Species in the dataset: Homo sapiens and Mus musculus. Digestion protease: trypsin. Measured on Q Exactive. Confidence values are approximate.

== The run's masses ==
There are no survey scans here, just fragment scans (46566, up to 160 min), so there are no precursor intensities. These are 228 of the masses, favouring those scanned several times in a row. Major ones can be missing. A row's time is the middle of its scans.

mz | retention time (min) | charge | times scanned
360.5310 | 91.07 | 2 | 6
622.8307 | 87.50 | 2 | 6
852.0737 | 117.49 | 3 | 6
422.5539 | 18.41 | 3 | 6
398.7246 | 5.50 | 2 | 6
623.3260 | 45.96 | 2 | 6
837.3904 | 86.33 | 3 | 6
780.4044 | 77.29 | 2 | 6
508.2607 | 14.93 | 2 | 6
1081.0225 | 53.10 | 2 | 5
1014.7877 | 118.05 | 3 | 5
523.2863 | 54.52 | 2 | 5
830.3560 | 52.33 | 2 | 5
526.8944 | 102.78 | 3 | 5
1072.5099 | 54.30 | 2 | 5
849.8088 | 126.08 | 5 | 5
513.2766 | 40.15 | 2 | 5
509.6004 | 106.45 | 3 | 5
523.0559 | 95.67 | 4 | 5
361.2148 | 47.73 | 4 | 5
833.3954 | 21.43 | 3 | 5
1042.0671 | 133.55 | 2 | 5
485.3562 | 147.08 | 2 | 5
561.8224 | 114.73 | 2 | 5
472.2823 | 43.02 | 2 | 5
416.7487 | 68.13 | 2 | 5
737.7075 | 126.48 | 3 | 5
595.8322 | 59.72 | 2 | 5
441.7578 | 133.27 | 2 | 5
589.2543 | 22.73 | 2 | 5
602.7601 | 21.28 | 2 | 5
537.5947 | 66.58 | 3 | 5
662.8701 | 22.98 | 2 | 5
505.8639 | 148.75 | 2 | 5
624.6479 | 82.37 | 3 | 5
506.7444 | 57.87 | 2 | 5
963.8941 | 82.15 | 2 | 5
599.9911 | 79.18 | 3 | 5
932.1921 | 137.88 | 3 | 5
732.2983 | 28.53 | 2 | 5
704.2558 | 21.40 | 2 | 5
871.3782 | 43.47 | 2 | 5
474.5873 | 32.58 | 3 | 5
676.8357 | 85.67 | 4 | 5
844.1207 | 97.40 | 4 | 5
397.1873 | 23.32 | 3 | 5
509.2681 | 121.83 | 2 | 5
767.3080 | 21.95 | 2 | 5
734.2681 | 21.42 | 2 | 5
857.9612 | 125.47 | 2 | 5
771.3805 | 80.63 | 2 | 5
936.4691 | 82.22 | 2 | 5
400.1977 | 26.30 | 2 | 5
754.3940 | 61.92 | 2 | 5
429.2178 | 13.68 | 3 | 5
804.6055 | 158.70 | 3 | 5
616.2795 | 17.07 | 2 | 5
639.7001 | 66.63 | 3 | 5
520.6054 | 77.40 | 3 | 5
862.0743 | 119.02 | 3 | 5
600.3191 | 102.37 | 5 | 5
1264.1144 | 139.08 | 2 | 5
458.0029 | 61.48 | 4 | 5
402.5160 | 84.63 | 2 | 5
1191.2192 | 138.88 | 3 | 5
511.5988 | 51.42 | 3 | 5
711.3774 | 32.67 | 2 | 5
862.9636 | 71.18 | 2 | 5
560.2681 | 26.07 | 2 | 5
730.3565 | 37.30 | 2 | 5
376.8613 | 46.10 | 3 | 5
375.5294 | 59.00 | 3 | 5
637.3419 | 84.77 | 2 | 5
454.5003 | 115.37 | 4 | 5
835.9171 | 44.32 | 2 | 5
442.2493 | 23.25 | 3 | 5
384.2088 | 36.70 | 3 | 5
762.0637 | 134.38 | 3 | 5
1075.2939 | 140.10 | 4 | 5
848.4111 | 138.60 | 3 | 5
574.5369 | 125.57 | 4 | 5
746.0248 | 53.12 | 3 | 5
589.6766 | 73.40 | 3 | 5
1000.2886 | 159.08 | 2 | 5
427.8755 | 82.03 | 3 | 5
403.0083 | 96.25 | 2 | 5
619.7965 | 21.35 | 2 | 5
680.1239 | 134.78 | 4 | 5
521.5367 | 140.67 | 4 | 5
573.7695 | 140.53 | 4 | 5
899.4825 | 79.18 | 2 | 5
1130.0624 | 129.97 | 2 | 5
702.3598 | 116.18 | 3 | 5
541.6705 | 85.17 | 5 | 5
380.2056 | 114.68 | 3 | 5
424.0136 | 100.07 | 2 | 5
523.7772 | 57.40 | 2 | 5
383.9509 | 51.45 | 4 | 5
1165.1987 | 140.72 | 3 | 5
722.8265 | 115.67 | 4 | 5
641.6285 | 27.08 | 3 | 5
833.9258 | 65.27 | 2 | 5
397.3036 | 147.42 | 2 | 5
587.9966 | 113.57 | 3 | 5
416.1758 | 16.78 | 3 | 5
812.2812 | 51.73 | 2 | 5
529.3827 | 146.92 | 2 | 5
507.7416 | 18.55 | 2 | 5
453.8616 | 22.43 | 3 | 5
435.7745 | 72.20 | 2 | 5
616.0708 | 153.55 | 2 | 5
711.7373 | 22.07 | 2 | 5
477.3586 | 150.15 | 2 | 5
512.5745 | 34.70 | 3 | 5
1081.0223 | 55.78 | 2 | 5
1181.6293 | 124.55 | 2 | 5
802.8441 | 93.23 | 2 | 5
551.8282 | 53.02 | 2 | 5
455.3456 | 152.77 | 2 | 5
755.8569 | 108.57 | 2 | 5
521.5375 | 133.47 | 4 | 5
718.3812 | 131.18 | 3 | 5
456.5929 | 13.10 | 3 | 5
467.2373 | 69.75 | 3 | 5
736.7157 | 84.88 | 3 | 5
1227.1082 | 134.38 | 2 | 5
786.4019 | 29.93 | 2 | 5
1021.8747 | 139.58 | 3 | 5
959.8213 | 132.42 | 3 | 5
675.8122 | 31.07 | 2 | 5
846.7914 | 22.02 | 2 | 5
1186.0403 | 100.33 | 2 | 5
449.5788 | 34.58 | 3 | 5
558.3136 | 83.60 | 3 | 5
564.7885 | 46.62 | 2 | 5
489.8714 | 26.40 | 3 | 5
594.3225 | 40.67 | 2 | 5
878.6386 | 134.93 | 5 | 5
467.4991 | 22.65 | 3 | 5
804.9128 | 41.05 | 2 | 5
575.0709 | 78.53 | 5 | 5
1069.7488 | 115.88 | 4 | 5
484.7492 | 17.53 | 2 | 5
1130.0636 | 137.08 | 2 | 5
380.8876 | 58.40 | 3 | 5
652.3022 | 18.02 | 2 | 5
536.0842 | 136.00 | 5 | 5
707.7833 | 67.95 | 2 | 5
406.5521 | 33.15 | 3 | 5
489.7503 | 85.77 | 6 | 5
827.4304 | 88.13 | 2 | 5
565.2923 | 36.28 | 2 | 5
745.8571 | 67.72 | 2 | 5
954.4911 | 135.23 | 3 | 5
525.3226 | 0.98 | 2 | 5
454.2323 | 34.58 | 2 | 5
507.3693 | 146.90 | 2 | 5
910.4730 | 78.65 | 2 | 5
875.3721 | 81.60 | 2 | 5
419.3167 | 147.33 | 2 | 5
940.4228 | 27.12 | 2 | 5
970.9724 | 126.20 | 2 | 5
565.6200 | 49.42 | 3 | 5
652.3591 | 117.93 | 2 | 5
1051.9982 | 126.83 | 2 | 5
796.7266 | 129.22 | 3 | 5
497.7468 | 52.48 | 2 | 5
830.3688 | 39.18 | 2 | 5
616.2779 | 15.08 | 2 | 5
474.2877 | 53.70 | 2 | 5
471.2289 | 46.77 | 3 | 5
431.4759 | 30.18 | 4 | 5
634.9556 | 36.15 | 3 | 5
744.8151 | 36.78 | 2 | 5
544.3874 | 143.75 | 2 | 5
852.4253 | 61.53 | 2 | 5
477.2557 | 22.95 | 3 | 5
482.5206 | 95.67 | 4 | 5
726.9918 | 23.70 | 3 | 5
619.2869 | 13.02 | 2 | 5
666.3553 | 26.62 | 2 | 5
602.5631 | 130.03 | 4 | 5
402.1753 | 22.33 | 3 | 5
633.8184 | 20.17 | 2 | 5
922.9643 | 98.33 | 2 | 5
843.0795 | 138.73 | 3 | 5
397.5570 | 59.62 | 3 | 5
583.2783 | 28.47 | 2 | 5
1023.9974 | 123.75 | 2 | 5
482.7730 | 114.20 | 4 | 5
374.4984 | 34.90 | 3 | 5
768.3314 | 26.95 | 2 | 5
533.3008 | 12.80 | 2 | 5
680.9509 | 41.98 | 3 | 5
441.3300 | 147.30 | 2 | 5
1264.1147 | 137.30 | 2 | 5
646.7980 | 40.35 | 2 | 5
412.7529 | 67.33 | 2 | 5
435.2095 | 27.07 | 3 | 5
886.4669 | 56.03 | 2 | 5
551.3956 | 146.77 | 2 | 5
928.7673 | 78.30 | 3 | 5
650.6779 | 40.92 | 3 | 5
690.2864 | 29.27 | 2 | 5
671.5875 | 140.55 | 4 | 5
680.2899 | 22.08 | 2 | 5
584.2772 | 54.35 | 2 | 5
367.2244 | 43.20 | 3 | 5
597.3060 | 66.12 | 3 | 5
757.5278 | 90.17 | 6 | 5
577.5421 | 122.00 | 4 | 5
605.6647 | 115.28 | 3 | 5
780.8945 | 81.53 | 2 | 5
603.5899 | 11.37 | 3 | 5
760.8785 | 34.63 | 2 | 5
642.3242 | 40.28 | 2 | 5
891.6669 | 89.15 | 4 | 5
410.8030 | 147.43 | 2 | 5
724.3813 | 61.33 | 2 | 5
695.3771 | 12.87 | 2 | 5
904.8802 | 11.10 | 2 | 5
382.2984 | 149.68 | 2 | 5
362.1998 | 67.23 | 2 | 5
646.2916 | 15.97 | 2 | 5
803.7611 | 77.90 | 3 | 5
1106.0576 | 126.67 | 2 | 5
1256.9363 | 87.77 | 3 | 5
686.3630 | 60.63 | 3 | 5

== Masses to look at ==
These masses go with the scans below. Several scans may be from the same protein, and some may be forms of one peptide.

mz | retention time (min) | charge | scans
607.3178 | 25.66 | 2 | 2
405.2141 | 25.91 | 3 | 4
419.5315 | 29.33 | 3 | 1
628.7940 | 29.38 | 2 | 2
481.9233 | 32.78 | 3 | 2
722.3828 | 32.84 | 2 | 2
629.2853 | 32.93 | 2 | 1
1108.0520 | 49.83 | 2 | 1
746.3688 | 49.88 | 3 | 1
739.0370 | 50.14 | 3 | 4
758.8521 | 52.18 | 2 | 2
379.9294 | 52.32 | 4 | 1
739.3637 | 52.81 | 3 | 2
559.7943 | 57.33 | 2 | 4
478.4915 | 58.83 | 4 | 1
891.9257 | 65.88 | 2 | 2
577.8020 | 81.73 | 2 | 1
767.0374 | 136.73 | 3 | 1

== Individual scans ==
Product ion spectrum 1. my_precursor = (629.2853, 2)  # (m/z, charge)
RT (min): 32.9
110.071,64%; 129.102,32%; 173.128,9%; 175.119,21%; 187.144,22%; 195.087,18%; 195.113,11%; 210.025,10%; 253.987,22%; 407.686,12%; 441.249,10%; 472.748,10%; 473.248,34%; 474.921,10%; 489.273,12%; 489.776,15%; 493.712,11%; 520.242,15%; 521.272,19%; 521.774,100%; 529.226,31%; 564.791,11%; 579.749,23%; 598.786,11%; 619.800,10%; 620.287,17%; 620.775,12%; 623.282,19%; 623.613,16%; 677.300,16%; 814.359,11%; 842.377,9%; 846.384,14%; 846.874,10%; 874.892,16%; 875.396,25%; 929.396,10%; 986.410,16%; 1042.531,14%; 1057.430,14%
Fragment matches:
* 175.119 = y1 +R
* 677.300 = y5
* 814.359 = y6 +H
* 407.686 = y6++
* 929.396 = y7 +N(deam)
* 986.410 = y8 +G
* 493.712 = y8++
* 1057.430 = y9 +A
* 529.226 = y9++
* 579.749 = y10++ +T
* 173.128 = a2
* 620.287 = parent-H2O++
* 620.775 = parent-NH3++
* 110.071 = imm. H
Candidate sequences:
#1 VTAGN(deam)HC(cam)DNLR (very high)
From: Keratin, type II cuticular Hb2 (KRT82, Q9NSB4, Homo sapiens) (or a close relative), a common contaminant

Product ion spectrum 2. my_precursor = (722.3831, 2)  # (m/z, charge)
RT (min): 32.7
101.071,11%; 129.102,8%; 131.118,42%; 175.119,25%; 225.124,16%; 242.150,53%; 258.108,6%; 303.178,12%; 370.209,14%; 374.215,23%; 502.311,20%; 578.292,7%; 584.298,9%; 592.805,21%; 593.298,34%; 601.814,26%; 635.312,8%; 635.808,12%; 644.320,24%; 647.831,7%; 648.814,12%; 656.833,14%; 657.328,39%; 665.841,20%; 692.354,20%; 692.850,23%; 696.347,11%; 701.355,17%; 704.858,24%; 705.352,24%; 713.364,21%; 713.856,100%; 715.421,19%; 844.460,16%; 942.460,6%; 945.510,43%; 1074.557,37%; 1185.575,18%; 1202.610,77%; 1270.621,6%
Fragment matches:
* 175.119 = y1 +R
* 303.178 = y2 +Q
* 374.215 = y3 +A
* 502.311 = y4 +K
* 715.421 = y6 +NV
* 844.460 = y7 +E
* 945.510 = y8 +T
* 1074.557 = y9 +E
* 1202.610 = y10 +Q
* 601.814 = y10++
* 665.841 = y11++ +Q
* 242.150 = b2 +LQ
* 370.209 = b3 +Q
* 942.460 = b8
* 1185.575 = y10-NH3
* 592.805 = y10-H2O++
* 593.298 = y10-NH3++
* 656.833 = y11-H2O++
* 657.328 = y11-NH3++
* 225.124 = b2-NH3
* 258.108 = int. QE
* 101.071 = imm. Q
Candidate sequences:
#1 LQQETENVKAQR (very high)
From: Keratin, type II cuticular Hb2 (KRT82, Q9NSB4, Homo sapiens) (or a close relative), a common contaminant

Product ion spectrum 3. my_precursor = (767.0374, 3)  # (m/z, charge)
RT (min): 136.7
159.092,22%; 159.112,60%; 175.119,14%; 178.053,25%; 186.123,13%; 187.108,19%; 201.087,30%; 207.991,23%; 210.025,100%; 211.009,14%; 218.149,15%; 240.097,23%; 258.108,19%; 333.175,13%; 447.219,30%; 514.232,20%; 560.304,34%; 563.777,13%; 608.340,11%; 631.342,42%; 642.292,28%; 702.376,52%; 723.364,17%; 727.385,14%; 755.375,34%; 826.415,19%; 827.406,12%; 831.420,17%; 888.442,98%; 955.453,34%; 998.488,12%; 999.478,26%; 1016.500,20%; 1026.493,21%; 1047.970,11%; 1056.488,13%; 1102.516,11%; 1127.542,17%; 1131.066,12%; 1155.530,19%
Fragment matches:
* 218.149 = y2 +AK
* 333.175 = y3 +D
* 447.219 = y4 +N
* 560.304 = y5 +L
* 631.342 = y6 +A
* 702.376 = y7 +A
* 831.420 = y8 +E
* 888.442 = y9 +G
* 1016.500 = y10 +Q
* 514.232 = b4
* 642.292 = b6 +GA
* 755.375 = b7 +I
* 826.415 = b8 +A
* 955.453 = b9 +E
* 1026.493 = b10 +A
* 1155.530 = b11 +E
* 998.488 = y10-H2O
* 999.478 = y10-NH3
* 1127.542 = y11-NH3
* 563.777 = y11-H2O++
* 727.385 = a7
* 201.087 = int. AE
* 240.097 = int. EQ-H2O
* 258.108 = int. EQ
Candidate sequences:
#1 C(pyrocam)KLEGAIAEAEQQGEAALNDAK (moderate)
From: Keratin, type II cuticular Hb2 (KRT82, Q9NSB4, Homo sapiens) (or a close relative), a common contaminant, if the peptide is right

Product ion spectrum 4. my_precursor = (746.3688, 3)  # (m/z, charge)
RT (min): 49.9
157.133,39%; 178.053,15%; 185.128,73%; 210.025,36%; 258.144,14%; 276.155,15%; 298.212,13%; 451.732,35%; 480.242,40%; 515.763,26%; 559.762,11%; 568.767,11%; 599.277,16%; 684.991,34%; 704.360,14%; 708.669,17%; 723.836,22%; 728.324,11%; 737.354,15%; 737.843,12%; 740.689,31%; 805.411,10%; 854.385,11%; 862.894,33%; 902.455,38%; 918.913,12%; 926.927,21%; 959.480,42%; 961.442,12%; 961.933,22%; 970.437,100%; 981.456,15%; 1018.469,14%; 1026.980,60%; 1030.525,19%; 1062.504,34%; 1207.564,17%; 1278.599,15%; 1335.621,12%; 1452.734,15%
Fragment matches: none
Candidate sequences: unassigned

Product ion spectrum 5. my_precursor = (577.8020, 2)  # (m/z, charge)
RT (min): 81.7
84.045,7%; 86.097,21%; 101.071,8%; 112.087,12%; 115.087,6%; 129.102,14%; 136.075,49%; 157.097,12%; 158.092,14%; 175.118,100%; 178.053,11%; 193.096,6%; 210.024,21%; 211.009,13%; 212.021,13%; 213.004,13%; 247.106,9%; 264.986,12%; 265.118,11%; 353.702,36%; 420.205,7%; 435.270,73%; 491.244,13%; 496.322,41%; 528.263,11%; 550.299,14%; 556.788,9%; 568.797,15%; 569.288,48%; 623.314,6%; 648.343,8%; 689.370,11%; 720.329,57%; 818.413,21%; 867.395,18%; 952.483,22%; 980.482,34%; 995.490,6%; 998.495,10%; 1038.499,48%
Fragment matches:
* 175.118 = y1 +R
* 435.270 = y3 +FL
* 550.299 = y4 +D
* 353.702 = y5++ +R
* 998.495 = y7 +YE
* 528.263 = y8++ +G
* 157.097 = b2 +VG
* 720.329 = b6
* 867.395 = b7 +F
* 980.482 = b8 +L
* 158.092 = y1-NH3
* 689.370 = y5-NH3
* 818.413 = y6-NH3
* 491.244 = y7-NH3++
* 1038.499 = y8-NH3
* 129.102 = a2
* 952.483 = a8
* 568.797 = parent-H2O++
* 569.288 = parent-NH3++
* 84.045 = imm. E-H2O
* 86.097 = imm. L/I
* 112.087 = imm. R-NH3
* 136.075 = imm. Y
Candidate sequences:
#1 VGYERDFLR (very high)
From: Luc7-like protein 3 (LUC7L3, O95232, Homo sapiens)

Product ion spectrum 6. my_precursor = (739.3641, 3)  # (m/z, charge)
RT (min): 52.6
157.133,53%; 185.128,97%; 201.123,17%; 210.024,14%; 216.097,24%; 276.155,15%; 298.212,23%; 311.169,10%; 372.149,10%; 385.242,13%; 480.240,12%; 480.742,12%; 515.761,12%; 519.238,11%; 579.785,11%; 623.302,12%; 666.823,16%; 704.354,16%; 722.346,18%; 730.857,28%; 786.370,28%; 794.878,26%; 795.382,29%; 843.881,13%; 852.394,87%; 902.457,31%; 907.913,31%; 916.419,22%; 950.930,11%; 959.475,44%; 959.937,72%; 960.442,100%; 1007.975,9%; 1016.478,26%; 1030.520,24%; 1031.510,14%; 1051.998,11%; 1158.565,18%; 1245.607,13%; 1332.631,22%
Fragment matches:
* 276.155 = y2 +EK
* 519.238 = y4 +NE
* 704.354 = y6 +GK
* 902.457 = y8 +PT
* 959.475 = y9 +G
* 480.240 = y9++
* 1030.520 = y10 +A
* 515.761 = y10++
* 1158.565 = y12 +GA
* 579.785 = y12++
* 1245.607 = y13 +S
* 623.302 = y13++
* 1332.631 = y14 +S
* 666.823 = y14++
* 730.857 = y15++ +Q
* 794.878 = y16++ +Q
* 852.394 = y17++ +N(deam)
* 916.419 = y18++ +Q
* 959.937 = y19++ +S
* 1016.478 = y20++ +L
* 1051.998 = y21++ +A
* 185.128 = b2 +LA
* 298.212 = b3 +L
* 385.242 = b4 +S
* 722.346 = y15-NH3++
* 786.370 = y16-NH3++
* 843.881 = y17-NH3++
* 907.913 = y18-NH3++
* 950.930 = y19-H2O++
* 1007.975 = y20-NH3++
* 157.133 = a2
* 201.123 = int. LS
* 216.097 = int. SQ
* 372.149 = int. QN(deam)Q
* 480.742 = y9++ isotope
* 795.382 = y16++ isotope
* 960.442 = y19++ isotope
Candidate sequences:
#1 LALSQN(deam)QQSSGAAGPTGKNEEK (high)
#2 LALSQNQ(deam)QSSGAAGPTGKNEEK (very low)
From: Luc7-like protein 3 (LUC7L3, O95232, Homo sapiens)

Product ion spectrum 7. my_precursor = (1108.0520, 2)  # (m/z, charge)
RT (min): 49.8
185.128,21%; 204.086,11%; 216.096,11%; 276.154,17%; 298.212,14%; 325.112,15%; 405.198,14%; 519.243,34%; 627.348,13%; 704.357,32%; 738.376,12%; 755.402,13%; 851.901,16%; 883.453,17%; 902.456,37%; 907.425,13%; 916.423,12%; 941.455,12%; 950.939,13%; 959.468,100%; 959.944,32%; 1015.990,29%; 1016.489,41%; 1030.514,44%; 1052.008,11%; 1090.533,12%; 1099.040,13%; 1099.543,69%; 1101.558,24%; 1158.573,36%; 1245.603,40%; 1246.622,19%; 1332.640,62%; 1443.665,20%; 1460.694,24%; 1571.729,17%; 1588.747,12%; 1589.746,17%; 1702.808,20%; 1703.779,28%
Relative to scan 6, the neutral mass is about 0.98 Da lighter. Shared peaks include scan 6's y4, y6, y8, y9, y10, y12, y13 and y14. Moved by the same mass, divided by the ion's charge: that scan's y17++ to 851.901, y20++ to 1015.990.
Fragment matches:
* 276.154 = y2 +EK
* 405.198 = y3 +E
* 519.243 = y4 +N
* 704.357 = y6 +GK
* 902.456 = y8 +PT
* 959.468 = y9 +G
* 1030.514 = y10 +A
* 1101.558 = y11 +A
* 1158.573 = y12 +G
* 1245.603 = y13 +S
* 1332.640 = y14 +S
* 1460.694 = y15 +Q
* 1588.747 = y16 +Q
* 1702.808 = y17 +N
* 851.901 = y17++
* 1015.990 = y20++ +LSQ
* 185.128 = b2 +LA
* 298.212 = b3 +L
* 627.348 = b6 +SQN
* 755.402 = b7 +Q
* 883.453 = b8 +Q
* 941.455 = y9-H2O
* 1443.665 = y15-NH3
* 1571.729 = y16-NH3
* 907.425 = y18-NH3++
* 950.939 = y19-NH3++
* 738.376 = b7-NH3
* 1099.040 = parent-H2O++
* 1099.543 = parent-NH3++
* 216.096 = int. SQ
* 1016.489 = y20++ isotope
* 1589.746 = y16 isotope
Candidate sequences:
#1 LALSQNQQSSGAAGPTGKNEEK (very high)
From: Luc7-like protein 3 (LUC7L3, O95232, Homo sapiens)

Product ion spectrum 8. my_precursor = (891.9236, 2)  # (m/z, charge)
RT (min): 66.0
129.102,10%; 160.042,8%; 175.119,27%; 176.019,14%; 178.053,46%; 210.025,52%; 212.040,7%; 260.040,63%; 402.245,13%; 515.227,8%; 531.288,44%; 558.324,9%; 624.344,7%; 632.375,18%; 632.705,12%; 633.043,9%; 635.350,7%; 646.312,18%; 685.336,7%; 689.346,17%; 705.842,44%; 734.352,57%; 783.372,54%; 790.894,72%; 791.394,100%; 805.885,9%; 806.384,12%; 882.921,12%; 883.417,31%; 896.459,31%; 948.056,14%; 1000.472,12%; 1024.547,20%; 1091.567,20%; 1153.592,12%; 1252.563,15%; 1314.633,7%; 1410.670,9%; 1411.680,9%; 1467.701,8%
Fragment matches:
* 175.119 = y1 +R
* 402.245 = y3 +NL
* 531.288 = y4 +E
* 646.312 = y5 +D
* 783.372 = y6 +H
* 896.459 = y7 +I
* 1024.547 = y8 +K
* 1153.592 = y9 +E
* 1410.670 = y11 +PC(cam)
* 705.842 = y11++
* 1467.701 = y12 +G
* 734.352 = y12++
* 790.894 = y13++ +L
* 1000.472 = b9
* 1252.563 = b11 +HD
* 882.921 = parent-H2O++
* 883.417 = parent-NH3++
* 515.227 = int. PC(cam)EK
* 791.394 = y13++ isotope
* 1411.680 = y11 isotope
Candidate sequences:
#1 SDLGPC(cam)EKIHDENLR (very high)
From: Luc7-like protein 3 (LUC7L3, O95232, Homo sapiens)

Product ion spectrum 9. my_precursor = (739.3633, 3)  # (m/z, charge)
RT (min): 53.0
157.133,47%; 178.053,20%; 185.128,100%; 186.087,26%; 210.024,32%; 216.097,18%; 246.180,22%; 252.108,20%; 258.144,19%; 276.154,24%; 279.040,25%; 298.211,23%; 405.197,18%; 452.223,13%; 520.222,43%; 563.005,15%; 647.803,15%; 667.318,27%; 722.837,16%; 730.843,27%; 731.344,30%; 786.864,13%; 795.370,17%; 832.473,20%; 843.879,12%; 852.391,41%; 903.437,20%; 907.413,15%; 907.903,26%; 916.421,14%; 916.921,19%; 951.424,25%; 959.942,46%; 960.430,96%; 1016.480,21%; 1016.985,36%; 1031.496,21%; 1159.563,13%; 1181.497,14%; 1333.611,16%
The same precursor as scan 6 and at about the same time. A modification may sit on another residue here, which would move the fragments between the two sites. Shared peaks include scan 6's b2, b3, y2, y17++, y18++, y19++ and y20++.
Fragment matches:
* 276.154 = y2 +EK
* 405.197 = y3 +E
* 520.222 = y4 +N(deam)
* 903.437 = y8
* 452.223 = y8++
* 1031.496 = y10 +AG
* 1159.563 = y12 +GA
* 1333.611 = y14 +SS
* 667.318 = y14++
* 731.344 = y15++ +Q
* 795.370 = y16++ +Q
* 852.391 = y17++ +N
* 916.421 = y18++ +Q
* 959.942 = y19++ +S
* 1016.480 = y20++ +L
* 185.128 = b2 +LA
* 298.211 = b3 +L
* 258.144 = y2-H2O
* 786.864 = y16-NH3++
* 843.879 = y17-NH3++
* 907.413 = y18-H2O++
* 907.903 = y18-NH3++
* 951.424 = y19-NH3++
* 157.133 = a2
* 216.097 = int. SQ
* 916.921 = y18++ isotope
* 1016.985 = y20++ isotope
Candidate sequences:
#1 LALSQNQQSSGAAGPTGKN(deam)EEK (very high)
From: Luc7-like protein 3 (LUC7L3, O95232, Homo sapiens)

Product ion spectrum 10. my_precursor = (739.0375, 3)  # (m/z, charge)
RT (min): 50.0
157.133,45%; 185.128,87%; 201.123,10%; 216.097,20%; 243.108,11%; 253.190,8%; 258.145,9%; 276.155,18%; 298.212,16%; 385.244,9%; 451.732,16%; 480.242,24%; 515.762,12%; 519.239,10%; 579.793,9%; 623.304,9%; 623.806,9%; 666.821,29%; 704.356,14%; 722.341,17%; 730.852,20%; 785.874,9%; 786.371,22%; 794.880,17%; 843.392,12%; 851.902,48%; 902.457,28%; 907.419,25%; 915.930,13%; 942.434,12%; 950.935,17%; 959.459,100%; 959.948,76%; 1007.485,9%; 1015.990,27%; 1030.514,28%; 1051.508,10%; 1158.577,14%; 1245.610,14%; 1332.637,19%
The same neutral mass as scan 7, in a different charge state and at about the same time. The peaks in common include scan 7's y6, y8, y10, y12, y13, y14, y17++ and y20++.
Fragment matches:
* 276.155 = y2 +EK
* 519.239 = y4 +NE
* 704.356 = y6 +GK
* 902.457 = y8 +PT
* 451.732 = y8++
* 480.242 = y9++ +G
* 1030.514 = y10 +A
* 515.762 = y10++
* 1158.577 = y12 +GA
* 579.793 = y12++
* 1245.610 = y13 +S
* 623.304 = y13++
* 1332.637 = y14 +S
* 666.821 = y14++
* 730.852 = y15++ +Q
* 794.880 = y16++ +Q
* 851.902 = y17++ +N
* 915.930 = y18++ +Q
* 1015.990 = y20++ +LS
* 1051.508 = y21++ +A
* 185.128 = b2 +LA
* 298.212 = b3 +L
* 385.244 = b4 +S
* 258.145 = y2-H2O
* 722.341 = y15-NH3++
* 785.874 = y16-H2O++
* 786.371 = y16-NH3++
* 843.392 = y17-NH3++
* 907.419 = y18-NH3++
* 950.935 = y19-NH3++
* 1007.485 = y20-NH3++
* 157.133 = a2
* 201.123 = int. LS
* 216.097 = int. SQ
* 243.108 = int. QN
* 623.806 = y13++ isotope
Candidate sequences:
#1 LALSQNQQSSGAAGPTGKNEEK (very high)
From: Luc7-like protein 3 (LUC7L3, O95232, Homo sapiens)

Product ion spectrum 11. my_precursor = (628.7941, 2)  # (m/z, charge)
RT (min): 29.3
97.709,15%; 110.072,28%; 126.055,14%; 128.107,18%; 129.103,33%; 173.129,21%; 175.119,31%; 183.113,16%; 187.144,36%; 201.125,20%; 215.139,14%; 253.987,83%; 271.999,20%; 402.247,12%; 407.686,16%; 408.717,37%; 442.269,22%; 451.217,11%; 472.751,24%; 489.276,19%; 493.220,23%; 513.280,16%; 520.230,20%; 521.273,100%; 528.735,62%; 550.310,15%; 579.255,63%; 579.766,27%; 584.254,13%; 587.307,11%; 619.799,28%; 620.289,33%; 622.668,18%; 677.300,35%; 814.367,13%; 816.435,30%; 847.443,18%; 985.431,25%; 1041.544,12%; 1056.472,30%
Compared with scan 1, the neutral mass is about 0.98 Da lighter. Shared peaks include that scan's y1, y5, y6 and y6++. Shifted by that mass, divided by the ion's charge: scan 1's y8 to 985.431, y8++ to 493.220, y9++ to 528.735, y10++ to 579.255.
Fragment matches:
* 175.119 = y1 +R
* 402.247 = y3 +NL
* 677.300 = y5 +C(cam)D
* 814.367 = y6 +H
* 407.686 = y6++
* 985.431 = y8 +GN
* 493.220 = y8++
* 1056.472 = y9 +A
* 528.735 = y9++
* 579.255 = y10++ +T
* 201.125 = b2 +VT
* 520.230 = y9-NH3++
* 183.113 = b2-H2O
* 173.129 = a2
* 619.799 = parent-H2O++
* 620.289 = parent-NH3++
* 110.072 = imm. H
Candidate sequences:
#1 VTAGNHC(cam)DNLR (very high)
From: Keratin, type II cuticular Hb2 (KRT82, Q9NSB4, Homo sapiens) (or a close relative), a common contaminant

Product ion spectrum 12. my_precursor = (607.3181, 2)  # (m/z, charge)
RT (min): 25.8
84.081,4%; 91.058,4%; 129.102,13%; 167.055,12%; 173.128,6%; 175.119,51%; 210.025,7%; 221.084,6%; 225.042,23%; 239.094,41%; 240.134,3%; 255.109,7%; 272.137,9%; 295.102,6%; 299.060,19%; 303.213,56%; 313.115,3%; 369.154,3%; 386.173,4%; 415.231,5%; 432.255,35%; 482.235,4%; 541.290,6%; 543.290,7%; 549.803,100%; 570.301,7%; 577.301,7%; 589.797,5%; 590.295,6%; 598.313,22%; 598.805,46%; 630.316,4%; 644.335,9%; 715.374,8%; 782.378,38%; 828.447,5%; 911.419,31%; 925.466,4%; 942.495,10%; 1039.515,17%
Fragment matches:
* 175.119 = y1 +R
* 303.213 = y2 +K
* 432.255 = y3 +E
* 644.335 = y5 +PD
* 715.374 = y6 +A
* 942.495 = y8 +NL
* 549.803 = y9++ +R
* 272.137 = b2 +DR
* 386.173 = b3 +N
* 570.301 = b5 +LA
* 782.378 = b7 +PD
* 911.419 = b8 +E
* 1039.515 = b9 +K
* 415.231 = y3-NH3
* 925.466 = y8-NH3
* 541.290 = y9-NH3++
* 255.109 = b2-NH3
* 369.154 = b3-NH3
* 482.235 = b4-NH3
* 598.313 = parent-H2O++
* 598.805 = parent-NH3++
* 84.081 = imm. K-NH3
Candidate sequences:
#1 DRNLAPDEKR (very high)
From: Luc7-like protein 3 (LUC7L3, O95232, Homo sapiens)

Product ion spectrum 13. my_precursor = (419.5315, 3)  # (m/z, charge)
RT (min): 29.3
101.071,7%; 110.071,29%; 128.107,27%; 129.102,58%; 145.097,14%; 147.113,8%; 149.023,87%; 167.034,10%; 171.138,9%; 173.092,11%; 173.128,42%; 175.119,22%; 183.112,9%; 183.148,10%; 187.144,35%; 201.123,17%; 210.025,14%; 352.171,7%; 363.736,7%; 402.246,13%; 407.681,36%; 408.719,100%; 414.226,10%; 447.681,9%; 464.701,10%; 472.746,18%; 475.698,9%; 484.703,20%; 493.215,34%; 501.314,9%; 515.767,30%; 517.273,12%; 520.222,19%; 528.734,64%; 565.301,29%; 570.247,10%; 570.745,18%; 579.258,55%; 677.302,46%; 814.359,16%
Same neutral mass as scan 11, at another charge and at about the same time. The peaks in common include scan 11's y1, y3, y5, y6, y6++, y8++, y9++ and y10++.
Fragment matches:
* 175.119 = y1 +R
* 402.246 = y3 +NL
* 517.273 = y4 +D
* 677.302 = y5 +C(cam)
* 814.359 = y6 +H
* 407.681 = y6++
* 464.701 = y7++ +N
* 493.215 = y8++ +G
* 528.734 = y9++ +A
* 579.258 = y10++ +T
* 201.123 = b2 +VT
* 484.703 = y8-NH3++
* 520.222 = y9-NH3++
* 570.247 = y10-H2O++
* 570.745 = y10-NH3++
* 183.112 = b2-H2O
* 173.128 = a2
* 145.097 = int. TA-CO
* 173.092 = int. TA
* 110.071 = imm. H
Candidate sequences:
#1 VTAGNHC(cam)DNLR (very high)
From: Keratin, type II cuticular Hb2 (KRT82, Q9NSB4, Homo sapiens) (or a close relative), a common contaminant

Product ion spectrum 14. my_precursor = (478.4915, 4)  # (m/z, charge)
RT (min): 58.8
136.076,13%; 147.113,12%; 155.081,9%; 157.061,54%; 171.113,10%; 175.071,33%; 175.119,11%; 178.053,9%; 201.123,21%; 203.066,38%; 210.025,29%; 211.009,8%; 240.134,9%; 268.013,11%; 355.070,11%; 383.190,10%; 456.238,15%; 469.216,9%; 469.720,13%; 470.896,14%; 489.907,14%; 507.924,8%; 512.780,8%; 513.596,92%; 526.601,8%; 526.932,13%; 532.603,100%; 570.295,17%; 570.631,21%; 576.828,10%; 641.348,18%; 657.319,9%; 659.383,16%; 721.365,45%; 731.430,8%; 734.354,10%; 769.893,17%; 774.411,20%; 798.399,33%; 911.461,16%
Relative to scan 8, this peptide measures about 128.10 Da heavier. Shifted by that mass, divided by the ion's charge: that scan's y4 to 659.383 (y5 here), y5 to 774.411 (y6 here), y6 to 911.461 (y7 here), y11++ to 769.893 (y12++ here), y12++ to 798.399 (y13++ here).
Fragment matches:
* 147.113 = y1 +K
* 659.383 = y5
* 774.411 = y6 +D
* 911.461 = y7 +H
* 456.238 = y7++
* 512.780 = y8++ +I
* 576.828 = y9++ +K
* 641.348 = y10++ +E
* 721.365 = y11++ +C(cam)
* 769.893 = y12++ +P
* 513.596 = y12+++
* 798.399 = y13++ +G
* 532.603 = y13+++
* 570.295 = y14+++ +L
* 203.066 = b2 +SD
* 175.071 = a2
* 155.081 = int. GP
* 171.113 = int. LG
* 383.190 = int. DLGP
* 570.631 = y14+++ isotope
Candidate sequences:
#1 SDLGPC(cam)EKIHDENLRK (very high)
From: Luc7-like protein 3 (LUC7L3, O95232, Homo sapiens)

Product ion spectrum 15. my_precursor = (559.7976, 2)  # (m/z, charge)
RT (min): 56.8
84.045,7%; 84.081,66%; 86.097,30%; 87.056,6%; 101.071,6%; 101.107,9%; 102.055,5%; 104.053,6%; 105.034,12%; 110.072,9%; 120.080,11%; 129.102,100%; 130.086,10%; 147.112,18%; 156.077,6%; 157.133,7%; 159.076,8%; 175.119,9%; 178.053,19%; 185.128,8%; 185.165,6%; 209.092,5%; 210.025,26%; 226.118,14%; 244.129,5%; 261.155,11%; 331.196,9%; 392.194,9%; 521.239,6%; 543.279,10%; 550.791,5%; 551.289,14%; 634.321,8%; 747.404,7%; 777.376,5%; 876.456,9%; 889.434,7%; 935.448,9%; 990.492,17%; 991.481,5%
Fragment matches:
* 147.112 = y1 +K
* 261.155 = y2 +N
* 392.194 = y3 +M
* 521.239 = y4 +E
* 634.321 = y5 +L
* 747.404 = y6 +I
* 876.456 = y7 +E
* 990.492 = y8 +N
* 129.102 = y1-H2O
* 130.086 = y1-NH3
* 244.129 = y2-NH3
* 226.118 = b2-NH3
* 101.107 = a1
* 550.791 = parent-H2O++
* 551.289 = parent-NH3++
* 84.045 = imm. E-H2O
* 84.081 = imm. K-NH3
* 86.097 = imm. L/I
* 87.056 = imm. N
* 102.055 = imm. E
* 104.053 = imm. M
Candidate sequences:
#1 KNEILEMNK (very high)
From: Keratin, type II cuticular Hb2 (KRT82, Q9NSB4, Homo sapiens) (or a close relative), a common contaminant

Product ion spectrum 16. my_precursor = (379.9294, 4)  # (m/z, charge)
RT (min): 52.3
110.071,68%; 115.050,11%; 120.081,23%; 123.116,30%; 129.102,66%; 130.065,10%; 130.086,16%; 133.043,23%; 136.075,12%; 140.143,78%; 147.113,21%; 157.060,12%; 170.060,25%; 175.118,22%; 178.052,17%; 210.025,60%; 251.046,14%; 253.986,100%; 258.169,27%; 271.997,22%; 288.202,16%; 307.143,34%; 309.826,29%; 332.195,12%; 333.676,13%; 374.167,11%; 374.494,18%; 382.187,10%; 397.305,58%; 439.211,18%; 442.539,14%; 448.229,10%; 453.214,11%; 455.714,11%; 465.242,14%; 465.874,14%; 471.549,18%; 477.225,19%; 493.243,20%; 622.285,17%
Fragment matches:
* 147.113 = y1 +K
* 307.143 = y2 +C(cam)
* 493.243 = y4 +SV
* 622.285 = y5 +E
* 439.211 = y10+++
* 477.225 = y11+++ +N
* 129.102 = y1-H2O
* 130.086 = y1-NH3
* 110.071 = imm. H
* 133.043 = imm. C(cam)
Candidate sequences:
#1 SNVRWDHESVC(cam)K (very high)
From: Luc7-like protein 3 (LUC7L3, O95232, Homo sapiens)

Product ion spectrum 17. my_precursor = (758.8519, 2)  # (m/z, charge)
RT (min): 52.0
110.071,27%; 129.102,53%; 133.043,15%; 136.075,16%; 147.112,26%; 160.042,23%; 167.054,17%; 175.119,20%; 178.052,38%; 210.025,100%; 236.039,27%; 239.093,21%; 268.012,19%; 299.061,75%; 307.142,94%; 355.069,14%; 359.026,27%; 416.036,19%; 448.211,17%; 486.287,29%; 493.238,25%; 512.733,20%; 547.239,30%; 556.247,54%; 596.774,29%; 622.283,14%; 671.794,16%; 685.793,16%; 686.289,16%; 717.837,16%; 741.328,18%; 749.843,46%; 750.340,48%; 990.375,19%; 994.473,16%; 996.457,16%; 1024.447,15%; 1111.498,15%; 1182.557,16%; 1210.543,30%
Same neutral mass as scan 16, at another charge and at about the same time. Shared peaks include scan 16's y1, y2, y4 and y5.
Fragment matches:
* 147.112 = y1 +K
* 307.142 = y2 +C(cam)
* 493.238 = y4 +SV
* 622.283 = y5 +E
* 448.211 = b7++
* 1024.447 = b8 +E
* 512.733 = b8++
* 1111.498 = b9 +S
* 556.247 = b9++
* 1210.543 = b10 +V
* 685.793 = b11++ +C(cam)
* 129.102 = y1-H2O
* 741.328 = b6-NH3
* 547.239 = b9-H2O++
* 596.774 = b10-H2O++
* 996.457 = a8
* 1182.557 = a10
* 749.843 = parent-H2O++
* 750.340 = parent-NH3++
* 110.071 = imm. H
* 133.043 = imm. C(cam)
* 686.289 = b11++ isotope
Candidate sequences:
#1 SNVRWDHESVC(cam)K (high)
From: Luc7-like protein 3 (LUC7L3, O95232, Homo sapiens)

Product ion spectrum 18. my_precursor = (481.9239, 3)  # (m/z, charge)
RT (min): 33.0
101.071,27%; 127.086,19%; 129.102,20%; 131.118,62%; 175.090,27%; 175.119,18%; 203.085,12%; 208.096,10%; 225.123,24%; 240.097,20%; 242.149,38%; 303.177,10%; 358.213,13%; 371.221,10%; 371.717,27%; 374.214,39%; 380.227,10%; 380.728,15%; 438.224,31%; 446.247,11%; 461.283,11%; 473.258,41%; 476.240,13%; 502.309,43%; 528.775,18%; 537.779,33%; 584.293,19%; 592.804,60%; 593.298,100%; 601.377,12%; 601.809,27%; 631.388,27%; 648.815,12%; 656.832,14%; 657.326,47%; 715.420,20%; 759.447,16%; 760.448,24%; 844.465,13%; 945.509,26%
The same neutral mass as scan 2, in a different charge state and at about the same time. Recurring here: that scan's y1, y2, y3, y4, y6, y7, y8 and y10++.
Fragment matches:
* 175.119 = y1 +R
* 303.177 = y2 +Q
* 374.214 = y3 +A
* 502.309 = y4 +K
* 601.377 = y5 +V
* 715.420 = y6 +N
* 358.213 = y6++
* 844.465 = y7 +E
* 945.509 = y8 +T
* 473.258 = y8++
* 537.779 = y9++ +E
* 601.809 = y10++ +Q
* 242.149 = b2 +LQ
* 528.775 = y9-H2O++
* 592.804 = y10-H2O++
* 593.298 = y10-NH3++
* 656.832 = y11-H2O++
* 657.326 = y11-NH3++
* 225.123 = b2-NH3
* 101.071 = imm. Q
Candidate sequences:
#1 LQQETENVKAQR (very high)
From: Keratin, type II cuticular Hb2 (KRT82, Q9NSB4, Homo sapiens) (or a close relative), a common contaminant

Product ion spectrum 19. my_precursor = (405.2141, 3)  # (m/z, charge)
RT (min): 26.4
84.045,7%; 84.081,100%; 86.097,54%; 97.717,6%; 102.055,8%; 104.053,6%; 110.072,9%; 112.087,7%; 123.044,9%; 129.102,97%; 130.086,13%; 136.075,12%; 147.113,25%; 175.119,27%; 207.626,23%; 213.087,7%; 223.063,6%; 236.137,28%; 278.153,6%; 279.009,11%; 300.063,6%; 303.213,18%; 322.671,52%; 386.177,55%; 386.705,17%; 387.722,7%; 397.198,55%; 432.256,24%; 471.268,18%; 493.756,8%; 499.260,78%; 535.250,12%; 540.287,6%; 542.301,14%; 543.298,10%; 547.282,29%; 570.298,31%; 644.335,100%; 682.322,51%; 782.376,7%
Same neutral mass as scan 12, in a different charge state. Shared peaks include scan 12's b3, b5, b7, y1, y2, y3 and y5.
Fragment matches:
* 175.119 = y1 +R
* 303.213 = y2 +K
* 432.256 = y3 +E
* 547.282 = y4 +D
* 644.335 = y5 +P
* 322.671 = y5++
* 386.177 = b3 +DRN
* 499.260 = b4 +L
* 570.298 = b5 +A
* 782.376 = b7 +PD
* 207.626 = y3-H2O++
* 471.268 = a4
* 542.301 = a5
* 213.087 = int. PD
* 84.045 = imm. E-H2O
* 84.081 = imm. K-NH3
* 86.097 = imm. L/I
* 102.055 = imm. E
* 112.087 = imm. R-NH3
Candidate sequences:
#1 DRNLAPDEKR (very high)
From: Luc7-like protein 3 (LUC7L3, O95232, Homo sapiens)

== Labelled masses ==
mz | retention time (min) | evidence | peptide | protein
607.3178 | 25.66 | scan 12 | DRNLAPDEKR | LUC7L3
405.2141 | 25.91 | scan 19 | DRNLAPDEKR | LUC7L3
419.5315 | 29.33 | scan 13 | VTAGNHC(cam)DNLR | KRT82 of Homo sapiens (or a close relative), a contaminant
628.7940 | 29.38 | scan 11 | VTAGNHC(cam)DNLR | KRT82 of Homo sapiens (or a close relative), a contaminant
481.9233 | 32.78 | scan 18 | LQQETENVKAQR | KRT82 of Homo sapiens (or a close relative), a contaminant
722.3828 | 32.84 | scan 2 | LQQETENVKAQR | KRT82 of Homo sapiens (or a close relative), a contaminant
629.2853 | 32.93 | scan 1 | VTAGN(deam)HC(cam)DNLR | KRT82 of Homo sapiens (or a close relative), a contaminant
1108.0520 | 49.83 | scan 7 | LALSQNQQSSGAAGPTGKNEEK | LUC7L3
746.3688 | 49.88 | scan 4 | unknown | -
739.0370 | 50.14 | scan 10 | LALSQNQQSSGAAGPTGKNEEK | LUC7L3
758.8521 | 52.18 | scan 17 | SNVRWDHESVC(cam)K | LUC7L3
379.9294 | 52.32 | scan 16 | SNVRWDHESVC(cam)K | LUC7L3
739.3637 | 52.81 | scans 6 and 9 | LALSQNQQSSGAAGPTGKN(deam)EEK | LUC7L3
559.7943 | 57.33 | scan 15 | KNEILEMNK | KRT82 of Homo sapiens (or a close relative), a contaminant
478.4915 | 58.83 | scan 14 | SDLGPC(cam)EKIHDENLRK | LUC7L3
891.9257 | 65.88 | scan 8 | SDLGPC(cam)EKIHDENLR | LUC7L3
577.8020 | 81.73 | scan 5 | VGYERDFLR | LUC7L3
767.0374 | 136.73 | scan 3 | C(pyrocam)KLEGAIAEAEQQGEAALNDAK (uncertain) | KRT82 of Homo sapiens (or a close relative), a contaminant, if the peptide is right

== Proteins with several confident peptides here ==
- Scans 1, 2, 11, 13, 15 and 18: 3 peptides of Keratin, type II cuticular Hb2 (KRT82, Q9NSB4, Homo sapiens), a common contaminant. These scans cover residues 320-330, 333-341 and 346-357 of its 513 residues. Scan 3 may belong here too.
- Scans 5, 6, 7, 8, 9, 10, 12, 14, 16, 17 and 19: 6 peptides of Luc7-like protein 3 (LUC7L3, O95232, Homo sapiens). These scans cover residues 15-36, 53-68, 79-87 and 107-128 of its 432 residues.